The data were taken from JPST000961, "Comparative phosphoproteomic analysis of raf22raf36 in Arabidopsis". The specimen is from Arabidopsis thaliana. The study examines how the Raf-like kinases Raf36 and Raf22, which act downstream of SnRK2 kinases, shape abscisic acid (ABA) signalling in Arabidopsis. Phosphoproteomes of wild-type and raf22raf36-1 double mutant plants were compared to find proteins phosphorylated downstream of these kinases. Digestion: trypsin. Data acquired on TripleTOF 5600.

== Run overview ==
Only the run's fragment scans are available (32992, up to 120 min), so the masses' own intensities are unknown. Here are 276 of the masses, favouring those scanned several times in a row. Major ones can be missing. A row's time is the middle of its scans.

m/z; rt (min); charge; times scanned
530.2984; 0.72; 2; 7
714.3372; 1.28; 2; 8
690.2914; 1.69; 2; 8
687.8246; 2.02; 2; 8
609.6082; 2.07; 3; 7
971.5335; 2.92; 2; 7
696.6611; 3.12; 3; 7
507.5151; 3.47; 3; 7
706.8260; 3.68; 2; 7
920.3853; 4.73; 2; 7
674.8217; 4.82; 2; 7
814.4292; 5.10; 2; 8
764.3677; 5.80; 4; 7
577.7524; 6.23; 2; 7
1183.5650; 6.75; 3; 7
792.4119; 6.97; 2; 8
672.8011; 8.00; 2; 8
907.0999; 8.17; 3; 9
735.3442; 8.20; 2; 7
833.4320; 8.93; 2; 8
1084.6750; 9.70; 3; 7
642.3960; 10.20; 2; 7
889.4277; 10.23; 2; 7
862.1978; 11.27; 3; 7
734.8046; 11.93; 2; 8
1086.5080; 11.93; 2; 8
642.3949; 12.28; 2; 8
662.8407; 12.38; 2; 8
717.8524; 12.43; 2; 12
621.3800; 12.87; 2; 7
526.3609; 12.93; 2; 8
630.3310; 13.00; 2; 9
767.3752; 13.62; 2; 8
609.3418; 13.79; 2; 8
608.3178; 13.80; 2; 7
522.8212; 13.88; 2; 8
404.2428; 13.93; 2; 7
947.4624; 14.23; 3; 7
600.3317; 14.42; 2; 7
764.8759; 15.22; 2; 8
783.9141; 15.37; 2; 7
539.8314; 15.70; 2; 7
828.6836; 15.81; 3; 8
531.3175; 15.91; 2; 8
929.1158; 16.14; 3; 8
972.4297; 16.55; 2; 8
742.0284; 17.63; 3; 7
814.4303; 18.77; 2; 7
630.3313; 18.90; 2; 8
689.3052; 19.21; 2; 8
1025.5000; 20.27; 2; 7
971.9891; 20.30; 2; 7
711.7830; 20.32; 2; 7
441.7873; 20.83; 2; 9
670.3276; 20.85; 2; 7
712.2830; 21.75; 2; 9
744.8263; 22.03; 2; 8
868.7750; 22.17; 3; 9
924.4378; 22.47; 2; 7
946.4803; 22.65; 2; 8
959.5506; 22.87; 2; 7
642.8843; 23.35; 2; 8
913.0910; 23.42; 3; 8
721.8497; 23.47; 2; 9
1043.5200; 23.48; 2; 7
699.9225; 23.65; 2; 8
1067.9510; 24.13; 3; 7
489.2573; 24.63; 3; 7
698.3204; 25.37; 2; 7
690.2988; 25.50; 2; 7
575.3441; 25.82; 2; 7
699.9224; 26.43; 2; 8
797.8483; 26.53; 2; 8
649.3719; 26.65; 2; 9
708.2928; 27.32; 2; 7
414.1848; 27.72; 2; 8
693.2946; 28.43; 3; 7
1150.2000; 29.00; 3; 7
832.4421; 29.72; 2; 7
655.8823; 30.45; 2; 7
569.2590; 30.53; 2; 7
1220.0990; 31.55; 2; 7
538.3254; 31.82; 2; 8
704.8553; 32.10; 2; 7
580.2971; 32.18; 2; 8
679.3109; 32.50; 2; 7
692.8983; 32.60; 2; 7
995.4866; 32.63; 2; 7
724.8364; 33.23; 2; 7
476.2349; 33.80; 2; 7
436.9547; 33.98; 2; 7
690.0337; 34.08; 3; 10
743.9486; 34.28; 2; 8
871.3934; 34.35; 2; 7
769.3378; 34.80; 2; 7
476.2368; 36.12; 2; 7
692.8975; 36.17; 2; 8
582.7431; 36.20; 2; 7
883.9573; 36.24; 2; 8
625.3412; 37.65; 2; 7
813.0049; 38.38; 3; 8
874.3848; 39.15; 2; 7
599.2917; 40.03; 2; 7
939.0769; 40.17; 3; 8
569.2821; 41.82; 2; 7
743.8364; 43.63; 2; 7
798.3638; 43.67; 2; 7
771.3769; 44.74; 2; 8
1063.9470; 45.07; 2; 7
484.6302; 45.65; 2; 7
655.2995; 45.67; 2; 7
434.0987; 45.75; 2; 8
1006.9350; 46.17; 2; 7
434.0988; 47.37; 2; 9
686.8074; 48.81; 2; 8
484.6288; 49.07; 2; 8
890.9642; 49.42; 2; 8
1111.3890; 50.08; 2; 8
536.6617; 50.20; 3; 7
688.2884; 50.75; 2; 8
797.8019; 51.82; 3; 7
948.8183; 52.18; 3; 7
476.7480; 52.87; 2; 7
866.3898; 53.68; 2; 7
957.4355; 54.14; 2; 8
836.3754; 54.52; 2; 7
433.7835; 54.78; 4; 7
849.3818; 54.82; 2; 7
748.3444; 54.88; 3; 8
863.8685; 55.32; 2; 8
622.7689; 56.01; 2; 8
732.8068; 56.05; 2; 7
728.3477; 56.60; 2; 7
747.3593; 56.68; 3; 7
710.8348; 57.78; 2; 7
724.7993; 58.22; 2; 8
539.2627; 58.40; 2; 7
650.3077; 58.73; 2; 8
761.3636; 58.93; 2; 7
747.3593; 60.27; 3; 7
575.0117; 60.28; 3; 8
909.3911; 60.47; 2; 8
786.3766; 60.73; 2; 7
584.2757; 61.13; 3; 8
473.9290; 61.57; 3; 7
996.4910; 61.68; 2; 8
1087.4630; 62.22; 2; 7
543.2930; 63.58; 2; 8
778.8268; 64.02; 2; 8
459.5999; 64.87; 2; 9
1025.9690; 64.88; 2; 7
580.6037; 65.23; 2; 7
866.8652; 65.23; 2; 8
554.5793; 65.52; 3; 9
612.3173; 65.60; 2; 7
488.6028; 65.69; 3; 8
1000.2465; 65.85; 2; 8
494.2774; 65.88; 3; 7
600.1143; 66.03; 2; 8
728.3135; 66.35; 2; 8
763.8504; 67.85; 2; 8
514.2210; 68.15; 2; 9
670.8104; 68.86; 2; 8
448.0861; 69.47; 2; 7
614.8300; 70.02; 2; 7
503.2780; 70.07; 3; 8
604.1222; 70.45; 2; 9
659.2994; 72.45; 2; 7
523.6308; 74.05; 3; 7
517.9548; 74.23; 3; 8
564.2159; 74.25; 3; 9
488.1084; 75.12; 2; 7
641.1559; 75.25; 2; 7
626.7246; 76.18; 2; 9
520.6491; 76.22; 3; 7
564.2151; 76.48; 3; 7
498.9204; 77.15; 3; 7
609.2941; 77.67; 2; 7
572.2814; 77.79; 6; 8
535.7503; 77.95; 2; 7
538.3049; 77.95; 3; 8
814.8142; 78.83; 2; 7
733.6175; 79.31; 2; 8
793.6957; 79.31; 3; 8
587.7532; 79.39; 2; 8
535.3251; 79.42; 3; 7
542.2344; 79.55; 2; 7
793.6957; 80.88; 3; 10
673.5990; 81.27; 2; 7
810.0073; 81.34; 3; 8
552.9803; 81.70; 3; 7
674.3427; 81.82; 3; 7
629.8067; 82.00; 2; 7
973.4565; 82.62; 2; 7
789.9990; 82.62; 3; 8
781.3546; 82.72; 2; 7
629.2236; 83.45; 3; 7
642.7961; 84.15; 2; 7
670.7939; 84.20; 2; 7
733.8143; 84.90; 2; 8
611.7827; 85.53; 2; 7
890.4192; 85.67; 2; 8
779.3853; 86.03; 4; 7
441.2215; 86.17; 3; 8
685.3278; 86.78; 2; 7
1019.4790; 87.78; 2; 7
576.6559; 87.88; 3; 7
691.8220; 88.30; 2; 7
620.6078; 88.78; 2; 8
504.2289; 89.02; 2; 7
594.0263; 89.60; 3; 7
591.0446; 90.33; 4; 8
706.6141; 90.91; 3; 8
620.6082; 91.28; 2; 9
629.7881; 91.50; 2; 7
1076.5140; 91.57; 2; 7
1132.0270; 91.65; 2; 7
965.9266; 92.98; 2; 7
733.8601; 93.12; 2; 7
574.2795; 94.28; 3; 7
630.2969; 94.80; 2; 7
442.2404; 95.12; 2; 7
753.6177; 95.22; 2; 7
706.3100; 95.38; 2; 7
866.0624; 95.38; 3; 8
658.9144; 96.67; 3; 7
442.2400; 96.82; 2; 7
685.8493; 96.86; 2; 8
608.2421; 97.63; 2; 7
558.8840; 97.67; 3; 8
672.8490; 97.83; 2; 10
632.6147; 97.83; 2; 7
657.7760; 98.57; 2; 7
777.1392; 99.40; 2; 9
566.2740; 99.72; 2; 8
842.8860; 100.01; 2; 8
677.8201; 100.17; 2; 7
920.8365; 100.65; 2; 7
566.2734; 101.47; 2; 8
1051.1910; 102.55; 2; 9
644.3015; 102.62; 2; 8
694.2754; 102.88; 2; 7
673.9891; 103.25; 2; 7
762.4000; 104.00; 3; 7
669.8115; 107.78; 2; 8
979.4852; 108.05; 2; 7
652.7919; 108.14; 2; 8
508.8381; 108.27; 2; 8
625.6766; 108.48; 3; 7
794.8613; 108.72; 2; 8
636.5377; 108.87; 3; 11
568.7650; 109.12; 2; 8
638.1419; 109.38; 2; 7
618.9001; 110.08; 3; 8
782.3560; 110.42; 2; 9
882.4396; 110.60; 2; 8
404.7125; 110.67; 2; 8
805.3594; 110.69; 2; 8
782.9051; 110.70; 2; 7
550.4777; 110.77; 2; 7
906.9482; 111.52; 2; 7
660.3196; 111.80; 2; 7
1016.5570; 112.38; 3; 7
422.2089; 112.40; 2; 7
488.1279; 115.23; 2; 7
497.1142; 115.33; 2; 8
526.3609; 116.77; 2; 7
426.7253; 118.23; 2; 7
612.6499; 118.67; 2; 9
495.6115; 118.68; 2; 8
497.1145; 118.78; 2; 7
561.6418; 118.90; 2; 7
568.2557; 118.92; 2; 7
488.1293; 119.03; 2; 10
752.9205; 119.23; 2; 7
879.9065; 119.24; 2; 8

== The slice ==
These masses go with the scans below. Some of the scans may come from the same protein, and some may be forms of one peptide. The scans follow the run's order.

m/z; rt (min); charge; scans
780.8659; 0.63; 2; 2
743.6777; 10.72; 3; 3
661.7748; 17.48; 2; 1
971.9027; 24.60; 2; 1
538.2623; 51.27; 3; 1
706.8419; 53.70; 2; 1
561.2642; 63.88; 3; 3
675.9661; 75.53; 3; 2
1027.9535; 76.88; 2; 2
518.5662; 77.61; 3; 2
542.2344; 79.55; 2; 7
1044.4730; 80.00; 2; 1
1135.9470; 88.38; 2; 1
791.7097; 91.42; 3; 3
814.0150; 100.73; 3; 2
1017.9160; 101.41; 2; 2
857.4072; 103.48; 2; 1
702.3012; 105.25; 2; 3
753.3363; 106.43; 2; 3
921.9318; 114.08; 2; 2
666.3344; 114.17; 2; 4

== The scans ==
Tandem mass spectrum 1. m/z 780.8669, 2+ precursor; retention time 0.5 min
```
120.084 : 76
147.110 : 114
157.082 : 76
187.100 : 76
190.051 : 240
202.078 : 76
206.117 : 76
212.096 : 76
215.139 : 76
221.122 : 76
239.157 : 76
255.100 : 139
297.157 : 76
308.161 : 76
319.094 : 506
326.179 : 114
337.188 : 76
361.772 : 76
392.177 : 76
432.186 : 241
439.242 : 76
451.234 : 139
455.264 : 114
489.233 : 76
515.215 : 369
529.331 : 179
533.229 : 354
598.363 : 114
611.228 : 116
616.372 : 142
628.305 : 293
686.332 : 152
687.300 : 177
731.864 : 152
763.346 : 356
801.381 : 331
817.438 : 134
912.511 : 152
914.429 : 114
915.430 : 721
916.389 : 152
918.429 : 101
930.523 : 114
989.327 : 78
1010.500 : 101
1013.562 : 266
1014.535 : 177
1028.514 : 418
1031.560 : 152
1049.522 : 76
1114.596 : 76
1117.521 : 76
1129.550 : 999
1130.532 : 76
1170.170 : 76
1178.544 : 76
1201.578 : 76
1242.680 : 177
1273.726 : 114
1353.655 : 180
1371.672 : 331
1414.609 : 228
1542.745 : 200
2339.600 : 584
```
Call: [+42.0106]-M[+15.9949]ELTLNSSSS[+79.9663]LIK [0.50]; or [+42.0106]-M[+15.9949]ELTLNSSS[+79.9663]SLIK [0.45]
Same sequence; the site is what is uncertain.
From: Beta-amylase 3, chloroplastic (BAM3, O23553)
Ion assignments, assuming the first: y1 147.110, b1 190.051, int LT 215.139, b2 319.094, b3 432.186, b4-H2O 515.215, y5-H3PO4 529.331, b4 533.229, y6-H3PO4 616.372, b5-H2O 628.305, y12(2+) 686.332, precursor-H3PO4(2+) 731.864, y7 801.381, y8-H3PO4 817.438, y8 915.430, y9-H3PO4 930.523, y9-H2O 1010.500, y9 1028.514, y10-H3PO4 1031.560, y10 1129.550, y12-H2O 1353.655, y12 1371.672, b12 1414.609

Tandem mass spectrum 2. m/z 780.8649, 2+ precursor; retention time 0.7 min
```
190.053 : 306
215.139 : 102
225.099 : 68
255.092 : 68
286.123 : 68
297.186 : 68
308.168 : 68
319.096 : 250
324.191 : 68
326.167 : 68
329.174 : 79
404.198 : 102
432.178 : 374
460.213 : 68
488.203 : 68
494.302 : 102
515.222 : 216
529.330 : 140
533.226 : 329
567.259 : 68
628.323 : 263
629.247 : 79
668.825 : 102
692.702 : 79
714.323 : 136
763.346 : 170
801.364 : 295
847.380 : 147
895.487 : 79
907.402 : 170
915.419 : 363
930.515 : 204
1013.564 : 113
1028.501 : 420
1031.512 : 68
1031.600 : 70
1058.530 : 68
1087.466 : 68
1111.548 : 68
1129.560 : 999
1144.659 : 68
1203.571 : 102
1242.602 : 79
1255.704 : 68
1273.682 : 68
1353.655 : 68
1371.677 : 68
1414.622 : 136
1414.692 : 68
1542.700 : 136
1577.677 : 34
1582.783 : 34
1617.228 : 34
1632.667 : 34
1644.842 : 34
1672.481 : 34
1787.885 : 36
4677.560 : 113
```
Call: [+42.0106]-M[+15.9949]ELTLNSSSS[+79.9663]LIK [0.45]; or [+42.0106]-M[+15.9949]ELTLNSSS[+79.9663]SLIK [0.45]
Same sequence; the site is what is uncertain.
From: Beta-amylase 3, chloroplastic (BAM3, O23553)
Ion assignments, assuming the first: b1 190.053, int LT 215.139, b2 319.096, b3 432.178, b4-H2O 515.222, y5-H3PO4 529.330, b4 533.226, b7 847.380, y8 915.419, y9-H3PO4 930.515, y9 1028.501, y10-H2O 1111.548, y10 1129.560, y11-H3PO4 1144.659, b11-H3PO4 1203.571, y12-H3PO4 1273.682, y12-H2O 1353.655, y12 1371.677, b12 1414.622

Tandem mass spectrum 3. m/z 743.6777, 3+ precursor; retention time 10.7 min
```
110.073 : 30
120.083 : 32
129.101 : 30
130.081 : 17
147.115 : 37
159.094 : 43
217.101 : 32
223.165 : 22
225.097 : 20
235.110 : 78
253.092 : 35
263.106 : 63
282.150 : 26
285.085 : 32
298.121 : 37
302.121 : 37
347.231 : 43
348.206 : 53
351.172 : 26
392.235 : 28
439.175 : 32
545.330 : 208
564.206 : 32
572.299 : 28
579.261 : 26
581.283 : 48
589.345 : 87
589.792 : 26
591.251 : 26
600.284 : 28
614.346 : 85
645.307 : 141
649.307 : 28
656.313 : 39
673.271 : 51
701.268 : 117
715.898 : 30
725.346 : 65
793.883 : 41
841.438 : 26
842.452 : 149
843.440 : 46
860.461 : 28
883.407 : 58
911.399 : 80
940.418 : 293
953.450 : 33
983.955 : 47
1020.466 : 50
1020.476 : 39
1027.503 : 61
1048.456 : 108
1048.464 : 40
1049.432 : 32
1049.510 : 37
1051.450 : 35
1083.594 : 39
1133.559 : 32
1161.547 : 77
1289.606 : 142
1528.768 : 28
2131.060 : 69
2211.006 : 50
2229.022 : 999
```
Call: FDWDHPLHLQPMS[+79.9663]PTTVK [0.99]
From: UDP-glucose 6-dehydrogenase 2 (UGD2, Q9LIA8) (or a close relative)
Ion assignments: H immonium 110.073, F immonium 120.083, y1-H2O 129.101, y1 147.115, W immonium 159.094, int DH-CO 225.097, a2 235.110, int DH 253.092, b2 263.106, y3 347.231, int HPL 348.206, int WDH 439.175, y5 545.330, b4 564.206, b9(2+) 581.283, int PLHLQ 589.345, y6-H3PO4 614.346, b10(2+) 645.307, y16(3+) 656.313, a5 673.271, b5 701.268, y13-H3PO4(2+) 715.898, y8-H3PO4 842.452, a7 883.407, b7 911.399, y8 940.418, y16(2+) 983.955, a8 1020.466, b8 1048.464, y9-NH3 1051.450, y10-H3PO4 1083.594, a9 1133.559, b9 1161.547, b10 1289.606, y13 1528.768, precursor 2229.022

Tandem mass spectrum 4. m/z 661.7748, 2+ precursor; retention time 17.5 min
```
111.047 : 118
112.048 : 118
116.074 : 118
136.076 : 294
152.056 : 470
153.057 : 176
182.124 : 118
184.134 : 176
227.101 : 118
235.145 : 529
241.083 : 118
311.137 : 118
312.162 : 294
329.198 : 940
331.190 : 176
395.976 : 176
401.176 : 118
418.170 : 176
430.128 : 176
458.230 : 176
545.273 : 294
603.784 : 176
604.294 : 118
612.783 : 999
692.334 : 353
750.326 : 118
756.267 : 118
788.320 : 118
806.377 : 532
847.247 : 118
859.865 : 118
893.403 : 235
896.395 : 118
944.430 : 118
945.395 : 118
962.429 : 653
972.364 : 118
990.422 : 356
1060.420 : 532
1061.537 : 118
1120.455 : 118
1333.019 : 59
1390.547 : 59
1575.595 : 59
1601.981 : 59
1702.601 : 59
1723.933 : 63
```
Call: YVS[+79.9663]SNFSEPGR [0.98]
From: Autophagy-related protein 13a (ATG13A, Q9SCK0)
Ion assignments: Y immonium 136.076, int EP 227.101, a2 235.145, y3-NH3 312.162, y3 329.198, y4 458.230, y5 545.273, precursor-H3PO4(2+) 612.783, y6 692.334, y7 806.377, y8 893.403, b8-H3PO4 896.395, y9-H3PO4 962.429, y9 1060.420

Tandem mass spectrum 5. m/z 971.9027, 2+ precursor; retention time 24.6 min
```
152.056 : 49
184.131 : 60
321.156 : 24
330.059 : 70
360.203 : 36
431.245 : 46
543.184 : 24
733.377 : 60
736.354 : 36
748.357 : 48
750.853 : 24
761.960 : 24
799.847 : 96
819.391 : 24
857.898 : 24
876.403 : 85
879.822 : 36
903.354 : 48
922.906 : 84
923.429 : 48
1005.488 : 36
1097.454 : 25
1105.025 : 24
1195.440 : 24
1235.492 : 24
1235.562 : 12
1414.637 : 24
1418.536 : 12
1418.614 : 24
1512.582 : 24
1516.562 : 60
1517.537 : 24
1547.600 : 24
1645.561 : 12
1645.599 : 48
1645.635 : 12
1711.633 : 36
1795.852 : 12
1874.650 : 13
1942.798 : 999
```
Call: ALLEGGS[+79.9663]DDEGASTEAQGR [0.90]
From: Protein ILITYHIA (ILA, F4I893)
Ion assignments: y3 360.203, y7 748.357, y8 819.391, y9 876.403, precursor-H3PO4(2+) 922.906, b12-H3PO4 1097.454, b12 1195.440, y12 1235.492, b15 1512.582, y15 1516.562, y16-H3PO4 1547.600, y16 1645.599, precursor 1942.798

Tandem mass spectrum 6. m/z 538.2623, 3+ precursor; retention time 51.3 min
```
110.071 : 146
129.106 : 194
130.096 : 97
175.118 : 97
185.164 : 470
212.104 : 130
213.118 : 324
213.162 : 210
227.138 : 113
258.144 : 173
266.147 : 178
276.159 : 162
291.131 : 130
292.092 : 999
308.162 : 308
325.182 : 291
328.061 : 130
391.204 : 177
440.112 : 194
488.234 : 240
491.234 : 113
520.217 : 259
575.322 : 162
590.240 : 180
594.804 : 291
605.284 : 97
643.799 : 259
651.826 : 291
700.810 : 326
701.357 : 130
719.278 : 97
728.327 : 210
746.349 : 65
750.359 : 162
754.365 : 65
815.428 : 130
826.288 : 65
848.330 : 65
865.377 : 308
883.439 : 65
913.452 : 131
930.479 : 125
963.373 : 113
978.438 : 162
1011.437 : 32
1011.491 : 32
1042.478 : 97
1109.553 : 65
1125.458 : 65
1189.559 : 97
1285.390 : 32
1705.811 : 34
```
Call: LVNPLLHGS[+79.9663]NPDEK [0.99]
From: U-box domain-containing protein 9 (PUB9, Q9SRT0)
Ion assignments: H immonium 110.071, a2 185.164, b2 213.162, y2-H2O 258.144, y2 276.159, y4 488.234, y11-H3PO4(2+) 594.804, y11(2+) 643.799, y12-H3PO4(2+) 651.826, y12(2+) 700.810, y13-H3PO4(2+) 701.357, y7-H3PO4 728.327, y13(2+) 750.359, y7 826.288, y8-H3PO4 865.377, y8 963.373, b9 1011.491, y10 1189.559

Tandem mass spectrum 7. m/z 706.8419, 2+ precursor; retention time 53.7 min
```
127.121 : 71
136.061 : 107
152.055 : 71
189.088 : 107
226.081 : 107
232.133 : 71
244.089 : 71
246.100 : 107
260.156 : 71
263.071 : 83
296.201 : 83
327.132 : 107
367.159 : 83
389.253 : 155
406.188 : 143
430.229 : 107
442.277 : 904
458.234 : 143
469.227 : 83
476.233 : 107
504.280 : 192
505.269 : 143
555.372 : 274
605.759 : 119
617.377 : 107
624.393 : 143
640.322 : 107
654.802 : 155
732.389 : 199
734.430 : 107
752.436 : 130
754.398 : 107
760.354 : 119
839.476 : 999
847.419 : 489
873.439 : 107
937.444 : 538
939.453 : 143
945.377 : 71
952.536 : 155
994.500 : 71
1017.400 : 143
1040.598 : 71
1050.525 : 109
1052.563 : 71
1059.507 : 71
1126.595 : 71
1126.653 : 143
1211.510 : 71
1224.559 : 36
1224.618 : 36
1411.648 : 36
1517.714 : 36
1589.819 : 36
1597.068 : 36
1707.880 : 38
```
Call: TSSSISQS[+79.9663]LPLGR [0.95]
From: Autophagy-related protein 13a (ATG13A, Q9SCK0)
Ion assignments: b2 189.088, y4 442.277, b5-H2O 458.234, y8(2+) 469.227, b5 476.233, y6-H3PO4 624.393, y7-H3PO4 752.436, b8-H3PO4 760.354, y8-H3PO4 839.476, b9-H3PO4 873.439, y8 937.444, y9 1050.525, y11 1224.618

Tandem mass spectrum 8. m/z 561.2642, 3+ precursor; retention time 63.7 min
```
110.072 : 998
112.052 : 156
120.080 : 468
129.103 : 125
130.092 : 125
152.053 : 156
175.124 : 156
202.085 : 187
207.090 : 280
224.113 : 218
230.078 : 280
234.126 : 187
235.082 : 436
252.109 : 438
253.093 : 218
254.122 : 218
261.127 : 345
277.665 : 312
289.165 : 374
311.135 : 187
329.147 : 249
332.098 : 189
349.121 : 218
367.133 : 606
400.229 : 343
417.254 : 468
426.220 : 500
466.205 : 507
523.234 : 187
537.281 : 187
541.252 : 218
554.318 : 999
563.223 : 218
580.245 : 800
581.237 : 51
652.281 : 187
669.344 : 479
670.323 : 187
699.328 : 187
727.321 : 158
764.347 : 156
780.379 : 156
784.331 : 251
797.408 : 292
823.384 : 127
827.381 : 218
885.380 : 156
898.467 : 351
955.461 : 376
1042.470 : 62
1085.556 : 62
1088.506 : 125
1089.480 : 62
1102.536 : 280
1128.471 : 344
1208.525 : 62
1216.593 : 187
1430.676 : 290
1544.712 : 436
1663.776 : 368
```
Call: HNDVNFGTQDHNRK [0.99]
From: Beta-D-glucopyranosyl abscisate beta-glucosidase (BGLU18, Q9SE50)
Ion assignments: H immonium 110.072, F immonium 120.080, y1-H2O 129.103, a2 224.113, int ND 230.078, b2-NH3 235.082, b2 252.109, int DH 253.093, y4(2+) 277.665, int NDV 329.147, b3-H2O 349.121, b3 367.133, y3-NH3 400.229, y3 417.254, b4 466.205, int DHNR 523.234, y4-NH3 537.281, y4 554.318, b5-NH3 563.223, b5 580.245, y5 669.344, b6 727.321, y13-NH3(2+) 764.347, y6-NH3 780.379, b7 784.331, y6 797.408, b8 885.380, y7 898.467, y8 955.461, y9 1102.536, b10 1128.471, y10 1216.593, y12 1430.676, y13 1544.712

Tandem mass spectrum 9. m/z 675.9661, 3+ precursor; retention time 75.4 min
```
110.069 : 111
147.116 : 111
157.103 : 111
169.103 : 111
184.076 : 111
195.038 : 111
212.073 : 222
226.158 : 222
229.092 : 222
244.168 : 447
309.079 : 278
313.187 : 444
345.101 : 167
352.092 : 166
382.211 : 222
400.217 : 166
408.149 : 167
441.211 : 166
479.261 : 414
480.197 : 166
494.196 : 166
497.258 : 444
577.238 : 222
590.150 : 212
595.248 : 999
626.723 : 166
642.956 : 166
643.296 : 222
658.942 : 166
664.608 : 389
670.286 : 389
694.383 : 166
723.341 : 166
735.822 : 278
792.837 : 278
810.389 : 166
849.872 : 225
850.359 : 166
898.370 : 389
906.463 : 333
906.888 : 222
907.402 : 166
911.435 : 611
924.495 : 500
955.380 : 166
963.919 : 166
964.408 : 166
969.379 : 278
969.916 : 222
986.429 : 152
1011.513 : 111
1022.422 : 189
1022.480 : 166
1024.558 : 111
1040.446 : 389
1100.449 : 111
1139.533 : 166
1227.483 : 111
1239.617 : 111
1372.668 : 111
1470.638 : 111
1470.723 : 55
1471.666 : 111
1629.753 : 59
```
Call: VNNNNDSEVETSKPSS[+79.9663]PK [0.98]
From: hypothetical protein (At5g55640, A0A654GBI3)
Ion assignments: int NN 229.092, y2 244.168, y3-H3PO4 313.187, int PSS[+79.9663] 352.092, y4-H3PO4 400.217, y5-H2O 577.238, y5 595.248, precursor-H3PO4(3+) 643.296, precursor-NH3(3+) 670.286, y6 723.341, y13(2+) 735.822, y14(2+) 792.837, y7 810.389, y15(2+) 849.872, y16-NH3(2+) 898.370, y16(2+) 906.888, y8 911.435, y17-NH3(2+) 955.380, y17(2+) 963.919, b9-NH3 969.379, b9 986.429, y9 1040.446, y10 1139.533, y13-H3PO4 1372.668, y13 1470.638

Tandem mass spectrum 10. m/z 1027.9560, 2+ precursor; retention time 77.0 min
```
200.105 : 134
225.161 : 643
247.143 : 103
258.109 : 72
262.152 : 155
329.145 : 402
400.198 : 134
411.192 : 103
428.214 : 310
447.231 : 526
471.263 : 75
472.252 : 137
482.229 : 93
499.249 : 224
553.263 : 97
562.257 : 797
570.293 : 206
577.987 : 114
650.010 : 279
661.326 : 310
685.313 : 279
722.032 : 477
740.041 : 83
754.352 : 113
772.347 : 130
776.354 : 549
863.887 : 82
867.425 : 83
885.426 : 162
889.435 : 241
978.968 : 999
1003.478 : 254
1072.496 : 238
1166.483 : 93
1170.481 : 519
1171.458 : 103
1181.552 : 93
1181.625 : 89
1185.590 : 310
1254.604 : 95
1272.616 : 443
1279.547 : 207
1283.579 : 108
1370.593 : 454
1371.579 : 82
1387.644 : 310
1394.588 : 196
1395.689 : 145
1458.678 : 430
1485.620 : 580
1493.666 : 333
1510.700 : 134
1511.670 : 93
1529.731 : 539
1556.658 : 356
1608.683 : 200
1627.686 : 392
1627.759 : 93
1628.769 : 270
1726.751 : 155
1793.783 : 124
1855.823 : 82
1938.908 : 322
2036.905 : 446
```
Call: AQEVAADSLS[+79.9663]NLDVDGQSR [0.99]
From: Protein CROWDED NUCLEI 1 (CRWN1, F4HRT5)
Ion assignments: b2 200.105, int QE 258.109, y2 262.152, b3 329.145, b4-NH3 411.192, b4 428.214, y4 447.231, b5-NH3 482.229, b5 499.249, b6-NH3 553.263, y5 562.257, b6 570.293, y6 661.326, b7 685.313, b8 772.347, y7 776.354, y16(2+) 863.887, b9-H2O 867.425, b9 885.426, y8 889.435, precursor-H3PO4(2+) 978.968, y9 1003.478, y10-H3PO4 1072.496, b11 1166.483, y10 1170.481, y11-H3PO4 1185.590, y12-H3PO4 1272.616, b12 1279.547, y11 1283.579, y12 1370.593, y13-H3PO4 1387.644, b13 1394.588, b14-H3PO4 1395.689, y14-H3PO4 1458.678, y13 1485.620, b14 1493.666, b15-H3PO4 1510.700, y15-H3PO4 1529.731, y14 1556.658, b15 1608.683, y15 1627.686, y16-H3PO4 1628.769, y16 1726.751, b17 1793.783, y17 1855.823

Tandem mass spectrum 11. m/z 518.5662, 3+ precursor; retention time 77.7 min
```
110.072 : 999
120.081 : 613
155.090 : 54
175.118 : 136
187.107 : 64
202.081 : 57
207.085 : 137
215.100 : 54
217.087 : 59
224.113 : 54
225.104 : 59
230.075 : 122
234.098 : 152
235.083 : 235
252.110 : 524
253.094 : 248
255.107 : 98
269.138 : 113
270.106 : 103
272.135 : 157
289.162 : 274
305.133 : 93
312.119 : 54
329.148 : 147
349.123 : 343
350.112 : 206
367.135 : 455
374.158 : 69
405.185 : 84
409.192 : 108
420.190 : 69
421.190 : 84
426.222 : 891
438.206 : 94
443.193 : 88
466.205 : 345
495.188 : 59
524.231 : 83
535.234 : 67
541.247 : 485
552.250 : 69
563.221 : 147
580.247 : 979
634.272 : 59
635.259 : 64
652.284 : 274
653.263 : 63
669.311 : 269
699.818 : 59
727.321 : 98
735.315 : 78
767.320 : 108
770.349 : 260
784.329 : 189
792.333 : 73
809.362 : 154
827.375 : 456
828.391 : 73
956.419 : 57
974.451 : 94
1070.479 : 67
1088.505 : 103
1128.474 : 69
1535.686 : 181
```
Relative to scan 8, the neutral mass is about 128.09 Da lighter. Shared peaks include that scan's b2, b3, b4, b5, b6, b7 and b10. Moved by the same mass: that scan's y3 to 289.162 (y2 here), y4 to 426.222 (y3 here), y5 to 541.247 (y4 here), y6 to 669.311 (y5 here), y8 to 827.375 (y7 here).
Call: HNDVNFGTQDHNR [0.99]
From: Beta-D-glucopyranosyl abscisate beta-glucosidase (BGLU18, Q9SE50)
Ion assignments: H immonium 110.072, F immonium 120.081, y1 175.118, int ND-CO 202.081, a2 224.113, int ND 230.075, b2-H2O 234.098, b2-NH3 235.083, b2 252.110, int DH 253.094, y2-NH3 272.135, y2 289.162, int NDV 329.148, b3-H2O 349.123, b3-NH3 350.112, b3 367.135, y7-H2O(2+) 405.185, y3-NH3 409.192, int NFGT 420.190, y3 426.222, b8(2+) 443.193, b4 466.205, y4-NH3 524.231, y4 541.247, a5 552.250, b5-NH3 563.221, b5 580.247, y5-NH3 652.284, y5 669.311, y12-H2O(2+) 699.818, b6 727.321, b7-NH3 767.320, y6 770.349, b7 784.329, y7-H2O 809.362, y7 827.375, y8-H2O 956.419, y8 974.451, y9-H2O 1070.479, y9 1088.505, b10 1128.474

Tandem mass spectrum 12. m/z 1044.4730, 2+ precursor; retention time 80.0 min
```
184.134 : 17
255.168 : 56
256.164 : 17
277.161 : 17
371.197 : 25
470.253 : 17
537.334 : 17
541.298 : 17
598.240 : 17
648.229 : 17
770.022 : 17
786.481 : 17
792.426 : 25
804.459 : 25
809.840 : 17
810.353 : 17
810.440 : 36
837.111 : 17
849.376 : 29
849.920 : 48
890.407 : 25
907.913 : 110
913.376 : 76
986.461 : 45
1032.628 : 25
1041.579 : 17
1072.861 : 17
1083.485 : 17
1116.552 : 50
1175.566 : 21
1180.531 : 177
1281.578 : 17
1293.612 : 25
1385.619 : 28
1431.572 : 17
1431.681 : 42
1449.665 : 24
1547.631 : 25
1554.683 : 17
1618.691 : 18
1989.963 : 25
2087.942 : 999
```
Call: SSVPVAS[+79.9663]SLPGIGM[+15.9949]DSM[+15.9949]AAAK [0.55]; or SSVPVASS[+79.9663]LPGIGM[+15.9949]DSM[+15.9949]AAAK [0.35]
Same sequence; the site is what is uncertain.
From: Translation initiation factor eIF2B subunit delta (At5g38640, A0A654G655)
Ion assignments, assuming the first: b4 371.197, b5 470.253, b6 541.298, y16(2+) 809.840, b9-H3PO4 810.440, y9-CH4SO 849.376, b9-H2O 890.407, y18(2+) 907.913, y9 913.376, y11 1083.485, b12 1175.566, y12 1180.531, y13 1293.612, y15-H3PO4 1449.665, y15 1547.631, y16-CH4SO 1554.683, y16 1618.691, precursor 2087.942

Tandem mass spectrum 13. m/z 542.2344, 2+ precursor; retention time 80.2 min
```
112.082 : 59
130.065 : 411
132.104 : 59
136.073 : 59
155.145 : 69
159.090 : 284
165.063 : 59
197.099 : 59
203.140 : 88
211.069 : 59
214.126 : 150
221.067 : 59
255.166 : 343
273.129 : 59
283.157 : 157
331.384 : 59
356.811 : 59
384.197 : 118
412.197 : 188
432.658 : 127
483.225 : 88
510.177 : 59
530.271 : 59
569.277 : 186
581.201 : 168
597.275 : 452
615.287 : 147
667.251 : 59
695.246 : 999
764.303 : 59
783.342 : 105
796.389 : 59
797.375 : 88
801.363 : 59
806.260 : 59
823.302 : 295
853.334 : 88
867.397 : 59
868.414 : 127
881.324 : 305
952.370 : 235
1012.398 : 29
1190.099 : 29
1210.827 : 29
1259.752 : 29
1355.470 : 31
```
Call: RGS[+79.9663]EANWAL [0.99]
From: AT3g15450/MJK13_11 (MJK13.11, Q9LE80)
Ion assignments: y1 132.104, W immonium 159.090, y2 203.140, b2 214.126, b4-H3PO4 412.197, b7-NH3(2+) 432.658, b5-H3PO4 483.225, b4 510.177, b5 581.201, b6-H3PO4 597.275, a6 667.251, b6 695.246, b7-H3PO4 783.342, a7 853.334, b7 881.324, b8 952.370

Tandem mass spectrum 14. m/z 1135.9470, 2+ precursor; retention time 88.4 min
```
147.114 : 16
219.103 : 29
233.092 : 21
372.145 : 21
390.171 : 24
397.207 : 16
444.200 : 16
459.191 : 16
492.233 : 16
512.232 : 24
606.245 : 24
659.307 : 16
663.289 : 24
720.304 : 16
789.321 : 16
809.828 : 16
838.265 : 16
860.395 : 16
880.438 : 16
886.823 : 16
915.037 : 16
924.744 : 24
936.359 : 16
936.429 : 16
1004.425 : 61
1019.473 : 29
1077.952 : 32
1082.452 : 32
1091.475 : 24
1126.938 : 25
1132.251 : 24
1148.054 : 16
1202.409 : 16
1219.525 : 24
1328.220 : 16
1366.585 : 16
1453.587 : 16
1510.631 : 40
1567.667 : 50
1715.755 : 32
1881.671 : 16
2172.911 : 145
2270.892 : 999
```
Call: S[+79.9663]GSSASFGGSFQSGSSNFDSYK [0.30]; or SGSSAS[+79.9663]FGGSFQSGSSNFDSYK [0.25]; or SGSS[+79.9663]ASFGGSFQSGSSNFDSYK [0.25]; or SGS[+79.9663]SASFGGSFQSGSSNFDSYK [0.15]
Same sequence; the site is what is uncertain.
From: Clathrin interactor EPSIN 1 (EPSIN1, Q8VY07)
Ion assignments, assuming the first: y1 147.114, b5-H3PO4 372.145, y3 397.207, b6-H3PO4 459.191, y4 512.232, b7-H3PO4 606.245, y5 659.307, b9-H3PO4 720.304, y7 860.395, y9 1004.425, b12-H3PO4 1082.452, y10 1091.475, precursor-H2O(2+) 1126.938, y11 1219.525, y12 1366.585, y14 1510.631, y15 1567.667, precursor 2270.892

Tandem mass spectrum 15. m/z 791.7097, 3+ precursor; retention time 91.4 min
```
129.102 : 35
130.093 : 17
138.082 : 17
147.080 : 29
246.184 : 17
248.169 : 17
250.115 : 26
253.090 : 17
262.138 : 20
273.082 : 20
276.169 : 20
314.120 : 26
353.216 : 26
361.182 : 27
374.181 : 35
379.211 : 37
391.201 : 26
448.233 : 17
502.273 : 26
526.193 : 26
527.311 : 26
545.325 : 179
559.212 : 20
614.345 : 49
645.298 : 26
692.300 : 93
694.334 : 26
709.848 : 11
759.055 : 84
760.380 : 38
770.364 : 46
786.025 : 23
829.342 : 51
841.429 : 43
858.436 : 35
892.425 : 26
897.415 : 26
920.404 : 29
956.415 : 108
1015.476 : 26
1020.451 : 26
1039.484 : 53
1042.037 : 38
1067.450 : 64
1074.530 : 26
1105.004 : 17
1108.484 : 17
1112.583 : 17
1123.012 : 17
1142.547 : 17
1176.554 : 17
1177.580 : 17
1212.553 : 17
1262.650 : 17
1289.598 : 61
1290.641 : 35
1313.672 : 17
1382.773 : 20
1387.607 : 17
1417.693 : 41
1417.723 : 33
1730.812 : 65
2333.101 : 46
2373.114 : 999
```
Call: KFDWDHPLHLQPM[+15.9949]S[+79.9663]PTTVK [0.99]
From: UDP-glucose 6-dehydrogenase 2 (UGD2, Q9LIA8) (or a close relative)
Ion assignments: y1-H2O 129.102, y2 246.184, b2 276.169, b3 391.201, y5-H2O 527.311, y5 545.325, y6-H3PO4 614.345, b5 692.300, precursor-H3PO4(3+) 759.055, precursor-NH3(3+) 786.025, y8-H3PO4 858.436, y8 956.415, b17-H3PO4(2+) 1015.476, b8 1039.484, y9-NH3 1067.450, b18-H2O(2+) 1105.004, y18(2+) 1123.012, b9 1176.554, b11 1417.693, b14-H3PO4 1730.812, precursor 2373.114

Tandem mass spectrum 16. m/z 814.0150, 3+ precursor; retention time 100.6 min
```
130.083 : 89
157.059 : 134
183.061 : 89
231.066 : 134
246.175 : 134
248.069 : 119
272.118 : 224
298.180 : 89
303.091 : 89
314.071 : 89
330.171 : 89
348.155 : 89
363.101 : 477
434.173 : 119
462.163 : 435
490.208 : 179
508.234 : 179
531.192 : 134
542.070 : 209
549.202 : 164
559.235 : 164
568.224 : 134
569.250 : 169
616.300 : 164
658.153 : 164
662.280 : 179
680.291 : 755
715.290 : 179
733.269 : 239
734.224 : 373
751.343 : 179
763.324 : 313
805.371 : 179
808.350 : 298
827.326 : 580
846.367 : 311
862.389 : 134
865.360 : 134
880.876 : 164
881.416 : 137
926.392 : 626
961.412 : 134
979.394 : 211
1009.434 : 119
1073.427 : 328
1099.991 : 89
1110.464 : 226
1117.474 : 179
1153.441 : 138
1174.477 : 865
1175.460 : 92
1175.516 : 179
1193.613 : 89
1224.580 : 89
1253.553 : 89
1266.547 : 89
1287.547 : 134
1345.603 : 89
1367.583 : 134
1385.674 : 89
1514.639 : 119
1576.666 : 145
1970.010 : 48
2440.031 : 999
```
Call: no peptide assigned

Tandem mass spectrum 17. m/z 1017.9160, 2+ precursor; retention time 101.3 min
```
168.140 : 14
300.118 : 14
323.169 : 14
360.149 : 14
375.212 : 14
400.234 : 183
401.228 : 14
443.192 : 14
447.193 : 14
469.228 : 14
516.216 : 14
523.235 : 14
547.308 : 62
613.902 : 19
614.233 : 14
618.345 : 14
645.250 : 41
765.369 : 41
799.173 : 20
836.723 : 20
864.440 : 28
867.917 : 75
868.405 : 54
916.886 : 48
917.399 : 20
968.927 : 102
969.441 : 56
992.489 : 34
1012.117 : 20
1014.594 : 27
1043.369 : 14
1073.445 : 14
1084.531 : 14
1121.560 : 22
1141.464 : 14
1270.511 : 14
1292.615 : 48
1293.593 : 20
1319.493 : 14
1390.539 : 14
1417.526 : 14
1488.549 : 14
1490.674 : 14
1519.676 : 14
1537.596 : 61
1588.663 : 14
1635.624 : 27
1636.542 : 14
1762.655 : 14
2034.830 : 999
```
Call: SDPFS[+79.9663]EGNEQVM[+15.9949]AFPGAR [0.99]
From: Uncharacterized protein (AN1_LOCUS1855, A0A654EBN1)
Ion assignments: b3 300.118, y4 400.234, b4 447.193, b5-H3PO4 516.216, y5 547.308, y6 618.345, b6-H3PO4 645.250, y7 765.369, y8 864.440, y16-H3PO4(2+) 867.917, y16(2+) 916.886, precursor-H3PO4(2+) 968.927, y9 992.489, b10-H3PO4 1073.445, y10 1121.560, y12 1292.615, b13-H3PO4 1390.539, b12 1417.526, b13 1488.549, y14-H3PO4 1490.674, b14-H3PO4 1537.596, y14 1588.663, b14 1635.624

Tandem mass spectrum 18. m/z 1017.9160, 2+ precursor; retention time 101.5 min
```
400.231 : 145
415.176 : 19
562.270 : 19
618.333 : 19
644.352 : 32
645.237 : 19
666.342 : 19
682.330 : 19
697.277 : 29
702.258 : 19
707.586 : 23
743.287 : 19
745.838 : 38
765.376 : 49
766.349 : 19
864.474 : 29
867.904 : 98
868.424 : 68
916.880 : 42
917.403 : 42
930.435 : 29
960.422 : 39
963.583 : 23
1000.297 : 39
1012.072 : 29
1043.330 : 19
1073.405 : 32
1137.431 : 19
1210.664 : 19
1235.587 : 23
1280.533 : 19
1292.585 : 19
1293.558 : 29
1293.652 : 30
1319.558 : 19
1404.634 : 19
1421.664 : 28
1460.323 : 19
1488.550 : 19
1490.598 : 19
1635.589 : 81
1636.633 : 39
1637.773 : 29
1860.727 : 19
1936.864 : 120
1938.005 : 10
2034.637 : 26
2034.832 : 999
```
Same precursor as scan 17 and at about the same time. The peaks in common include that scan's b13, b14, y4, y6, y7 and y16(2+).
Call: SDPFS[+79.9663]EGNEQVM[+15.9949]AFPGAR [0.99]
From: Uncharacterized protein (AN1_LOCUS1855, A0A654EBN1)
Ion assignments: y4 400.231, y6 618.333, y14-H3PO4(2+) 745.838, y7 765.376, y16-H3PO4(2+) 867.904, y16(2+) 916.880, b9 1043.330, b10-H3PO4 1073.405, y11 1235.587, y12 1292.585, y13-NH3 1404.634, y13 1421.664, b13 1488.550, b14 1635.589, b17 1860.727, precursor 2034.832

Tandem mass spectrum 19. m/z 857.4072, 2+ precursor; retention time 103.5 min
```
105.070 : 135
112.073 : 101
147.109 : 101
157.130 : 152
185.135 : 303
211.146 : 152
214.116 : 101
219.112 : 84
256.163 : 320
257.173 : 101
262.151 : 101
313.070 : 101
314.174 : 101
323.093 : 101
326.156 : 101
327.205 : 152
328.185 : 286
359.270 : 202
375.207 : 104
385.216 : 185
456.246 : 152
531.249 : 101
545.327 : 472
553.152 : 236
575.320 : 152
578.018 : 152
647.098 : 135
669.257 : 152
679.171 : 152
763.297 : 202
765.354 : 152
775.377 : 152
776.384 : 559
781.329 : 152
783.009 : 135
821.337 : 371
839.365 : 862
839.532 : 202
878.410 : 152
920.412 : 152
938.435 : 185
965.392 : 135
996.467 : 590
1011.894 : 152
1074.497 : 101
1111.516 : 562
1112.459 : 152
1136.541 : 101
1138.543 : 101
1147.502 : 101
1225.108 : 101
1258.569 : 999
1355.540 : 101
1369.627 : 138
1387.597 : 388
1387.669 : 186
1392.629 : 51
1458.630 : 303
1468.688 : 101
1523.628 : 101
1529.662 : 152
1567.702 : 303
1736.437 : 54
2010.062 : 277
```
Call: LAAAEFDGYC[+57.0215]AGELVK [0.99]
From: Nucleoid-associated protein At2g24020, chloroplastic (STIC2, O82230)
Ion assignments: int AAA 214.116, b3 256.163, b4 327.205, y3 359.270, b5 456.246, y5 545.327, y14(2+) 765.354, b8 775.377, y7 776.384, b9-H2O 920.412, b9 938.435, y9 996.467, y10 1111.516, y11 1258.569, b13 1355.540, y12-H2O 1369.627, y12 1387.597, y13 1458.630, b15 1567.702

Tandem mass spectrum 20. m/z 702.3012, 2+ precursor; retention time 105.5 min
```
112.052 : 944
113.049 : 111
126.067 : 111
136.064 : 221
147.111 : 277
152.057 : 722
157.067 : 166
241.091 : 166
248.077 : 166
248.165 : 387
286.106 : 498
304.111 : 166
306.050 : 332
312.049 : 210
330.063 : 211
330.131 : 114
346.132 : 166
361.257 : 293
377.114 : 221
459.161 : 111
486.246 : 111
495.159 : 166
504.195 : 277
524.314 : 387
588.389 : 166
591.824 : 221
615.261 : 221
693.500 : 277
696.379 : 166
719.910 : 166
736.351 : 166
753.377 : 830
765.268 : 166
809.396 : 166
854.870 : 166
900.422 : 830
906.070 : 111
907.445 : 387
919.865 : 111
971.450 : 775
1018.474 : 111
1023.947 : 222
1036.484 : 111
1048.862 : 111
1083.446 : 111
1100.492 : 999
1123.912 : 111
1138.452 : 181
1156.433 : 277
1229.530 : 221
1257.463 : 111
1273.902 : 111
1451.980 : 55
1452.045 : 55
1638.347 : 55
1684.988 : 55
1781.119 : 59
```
Call: SSEEAM[+15.9949]NDYITK [0.99]
From: Acyl-CoA-binding domain-containing protein 6 (ACBP6, P57752)
Ion assignments: y1 147.111, y2 248.165, b3-H2O 286.106, b3 304.111, int EEA 330.131, int M[+15.9949]ND 377.114, b5 504.195, y4 524.314, y10(2+) 615.261, y6-NH3 736.351, y6 753.377, b7 765.268, y7 900.422, y8-CH4SO 907.445, y8 971.450, y9-NH3 1083.446, y9 1100.492, b10-H2O 1138.452, b10 1156.433, y10 1229.530

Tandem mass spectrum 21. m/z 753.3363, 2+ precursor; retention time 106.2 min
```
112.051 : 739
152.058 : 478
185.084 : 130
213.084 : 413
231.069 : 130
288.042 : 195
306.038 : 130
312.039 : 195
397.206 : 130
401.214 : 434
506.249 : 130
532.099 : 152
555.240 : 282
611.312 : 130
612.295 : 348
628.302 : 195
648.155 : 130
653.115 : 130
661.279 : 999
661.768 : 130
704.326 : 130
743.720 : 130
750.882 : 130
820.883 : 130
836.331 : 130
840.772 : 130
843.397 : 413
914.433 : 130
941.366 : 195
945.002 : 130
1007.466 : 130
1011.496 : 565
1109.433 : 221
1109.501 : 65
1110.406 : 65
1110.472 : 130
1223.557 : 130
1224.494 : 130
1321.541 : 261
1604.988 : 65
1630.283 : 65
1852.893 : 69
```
Call: LAPDPASQSAS[+79.9663]PER [0.85]; or LAPDPASQS[+79.9663]ASPER [0.10]
Same sequence; the site is what is uncertain.
From: 3-phosphoinositide-dependent protein kinase 2 (PDPK2, Q4V3C8)
Ion assignments, assuming the first: b4 397.206, y3 401.214, y10-H3PO4(2+) 506.249, y10(2+) 555.240, y12-H3PO4(2+) 612.295, y6-H3PO4 628.302, y12(2+) 661.279, y7-H2O 836.331, y8-H3PO4 843.397, y9-H3PO4 914.433, y8 941.366, b11-H3PO4 1007.466, y10-H3PO4 1011.496, y12-H3PO4 1223.557, y11 1224.494, y12 1321.541

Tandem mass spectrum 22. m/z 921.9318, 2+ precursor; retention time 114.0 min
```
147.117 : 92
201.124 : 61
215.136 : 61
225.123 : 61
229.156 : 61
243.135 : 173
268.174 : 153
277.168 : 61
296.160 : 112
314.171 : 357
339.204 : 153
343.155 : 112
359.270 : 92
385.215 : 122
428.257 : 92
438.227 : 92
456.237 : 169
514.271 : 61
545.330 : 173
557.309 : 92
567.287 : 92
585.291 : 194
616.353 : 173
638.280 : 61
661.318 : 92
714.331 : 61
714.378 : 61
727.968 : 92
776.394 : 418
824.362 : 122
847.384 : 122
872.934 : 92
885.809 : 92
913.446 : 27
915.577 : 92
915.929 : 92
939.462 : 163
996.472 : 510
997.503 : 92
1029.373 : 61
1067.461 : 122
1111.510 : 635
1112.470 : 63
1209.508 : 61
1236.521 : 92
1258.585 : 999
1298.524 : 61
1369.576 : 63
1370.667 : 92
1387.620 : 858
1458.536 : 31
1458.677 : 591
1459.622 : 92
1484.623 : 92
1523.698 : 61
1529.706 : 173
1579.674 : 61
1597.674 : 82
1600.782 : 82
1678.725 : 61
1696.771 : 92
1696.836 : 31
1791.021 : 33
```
Relative to scan 19, the neutral mass is about 129.05 Da heavier. Recurring here: scan 19's y3, y5, y7, y9, y10, y11 and y12. Shifted by that mass: that scan's b3 to 385.215 (b4 here), b5 to 585.291 (b6 here), b9 to 1067.461 (b10 here), b15 to 1696.771 (b16 here).
Call: ELAAAEFDGYC[+57.0215]AGELVK [0.99]
From: Nucleoid-associated protein At2g24020, chloroplastic (STIC2, O82230)
Ion assignments: a2 215.136, b2-H2O 225.123, y2-NH3 229.156, b2 243.135, b3-H2O 296.160, b3 314.171, y3 359.270, b4 385.215, b5-H2O 438.227, b5 456.237, y5 545.330, b6-H2O 567.287, b6 585.291, y7 776.394, b8 847.384, y8 939.462, y9 996.472, b10 1067.461, y10 1111.510, b11-H2O 1209.508, y11 1258.585, b12 1298.524, y12 1387.620, y13 1458.677, b14 1484.623, y14 1529.706, b15-H2O 1579.674, b15 1597.674, b16-H2O 1678.725, b16 1696.771

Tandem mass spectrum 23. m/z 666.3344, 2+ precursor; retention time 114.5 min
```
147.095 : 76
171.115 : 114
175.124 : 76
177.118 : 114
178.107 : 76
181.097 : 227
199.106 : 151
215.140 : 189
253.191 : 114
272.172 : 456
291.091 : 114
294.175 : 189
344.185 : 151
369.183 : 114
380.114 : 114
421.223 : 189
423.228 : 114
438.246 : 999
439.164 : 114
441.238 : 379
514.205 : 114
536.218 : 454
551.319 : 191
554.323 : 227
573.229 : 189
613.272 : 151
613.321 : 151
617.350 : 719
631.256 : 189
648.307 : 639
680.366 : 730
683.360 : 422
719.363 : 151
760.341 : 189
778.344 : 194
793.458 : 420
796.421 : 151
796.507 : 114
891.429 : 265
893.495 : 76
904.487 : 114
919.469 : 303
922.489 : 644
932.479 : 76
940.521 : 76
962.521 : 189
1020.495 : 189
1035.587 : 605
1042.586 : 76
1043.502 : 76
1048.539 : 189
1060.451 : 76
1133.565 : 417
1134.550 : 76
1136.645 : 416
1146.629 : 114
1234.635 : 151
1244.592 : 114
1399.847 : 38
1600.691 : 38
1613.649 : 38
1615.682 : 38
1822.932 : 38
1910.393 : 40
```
Call: PTLEIEIPS[+79.9663]PR [0.99]
From: At5g13560 (At5g13560, Q8GY46)
Ion assignments: a2 171.115, b2-H2O 181.097, b2 199.106, int TL 215.140, y2 272.172, b4-H2O 423.228, y4-H3PO4 438.246, y3 439.164, b4 441.238, y4 536.218, y5-H3PO4 551.319, b5 554.323, precursor-H3PO4(2+) 617.350, y6-H3PO4 680.366, b6 683.360, y6-H2O 760.341, y6 778.344, y7-H3PO4 793.458, y7 891.429, b8 893.495, y8-H3PO4 922.489, b9-H3PO4 962.521, y8 1020.495, y9-H3PO4 1035.587, y9 1133.565, y10-H3PO4 1136.645

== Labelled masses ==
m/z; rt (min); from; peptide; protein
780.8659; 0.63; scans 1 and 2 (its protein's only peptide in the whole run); [+42.0106]-M[+15.9949]ELTLNSSSS[+79.9663]LIK (site uncertain); BAM3 (rests on one peptide)
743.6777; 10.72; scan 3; FDWDHPLHLQPMS[+79.9663]PTTVK; UGD2 (or a close relative)
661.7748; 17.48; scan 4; YVS[+79.9663]SNFSEPGR; ATG13A
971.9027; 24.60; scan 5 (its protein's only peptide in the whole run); ALLEGGS[+79.9663]DDEGASTEAQGR; ILA (rests on one peptide)
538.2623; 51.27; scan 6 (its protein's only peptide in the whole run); LVNPLLHGS[+79.9663]NPDEK; PUB9 (rests on one peptide)
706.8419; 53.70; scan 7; TSSSISQS[+79.9663]LPLGR; ATG13A
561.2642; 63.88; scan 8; HNDVNFGTQDHNRK; BGLU18
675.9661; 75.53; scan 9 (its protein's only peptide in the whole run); VNNNNDSEVETSKPSS[+79.9663]PK; hypothetical protein (A0A654GBI3) (rests on one peptide)
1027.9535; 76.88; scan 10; AQEVAADSLS[+79.9663]NLDVDGQSR; CRWN1
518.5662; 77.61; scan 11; HNDVNFGTQDHNR; BGLU18
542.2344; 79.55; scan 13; RGS[+79.9663]EANWAL; MJK13.11
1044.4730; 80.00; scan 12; SSVPVAS[+79.9663]SLPGIGM[+15.9949]DSM[+15.9949]AAAK (site uncertain); Translation initiation factor eIF2B subunit delta (A0A654G655)
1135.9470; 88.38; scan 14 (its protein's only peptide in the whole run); S[+79.9663]GSSASFGGSFQSGSSNFDSYK (site uncertain); EPSIN1 (rests on one peptide)
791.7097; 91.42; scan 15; KFDWDHPLHLQPM[+15.9949]S[+79.9663]PTTVK; UGD2 (or a close relative)
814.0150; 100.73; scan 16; unknown; -
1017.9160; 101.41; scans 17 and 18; SDPFS[+79.9663]EGNEQVM[+15.9949]AFPGAR; Uncharacterized protein (A0A654EBN1)
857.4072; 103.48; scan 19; LAAAEFDGYC[+57.0215]AGELVK; STIC2
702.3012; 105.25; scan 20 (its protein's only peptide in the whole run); SSEEAM[+15.9949]NDYITK; ACBP6 (rests on one peptide)
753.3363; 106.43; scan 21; LAPDPASQSAS[+79.9663]PER (site uncertain); PDPK2
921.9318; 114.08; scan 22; ELAAAEFDGYC[+57.0215]AGELVK; STIC2
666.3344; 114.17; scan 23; PTLEIEIPS[+79.9663]PR; At5g13560 (Q8GY46)

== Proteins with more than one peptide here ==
- Scans 3 and 15: 2 peptides of UDP-glucose 6-dehydrogenase 2 (UGD2, Q9LIA8). These scans cover residues 380-398 of its 480 residues. Each could also come from a close relative.
- Scans 4 and 7: 2 peptides of Autophagy-related protein 13a (ATG13A, Q9SCK0). These scans cover residues 380-390 and 506-518 of its 603 residues.
- Scans 8 and 11: 2 peptides of Beta-D-glucopyranosyl abscisate beta-glucosidase (BGLU18, Q9SE50). These scans cover residues 433-446 of its 528 residues.
- Scans 19 and 22: 2 peptides of Nucleoid-associated protein At2g24020, chloroplastic (STIC2, O82230). These scans cover residues 99-115 of its 182 residues.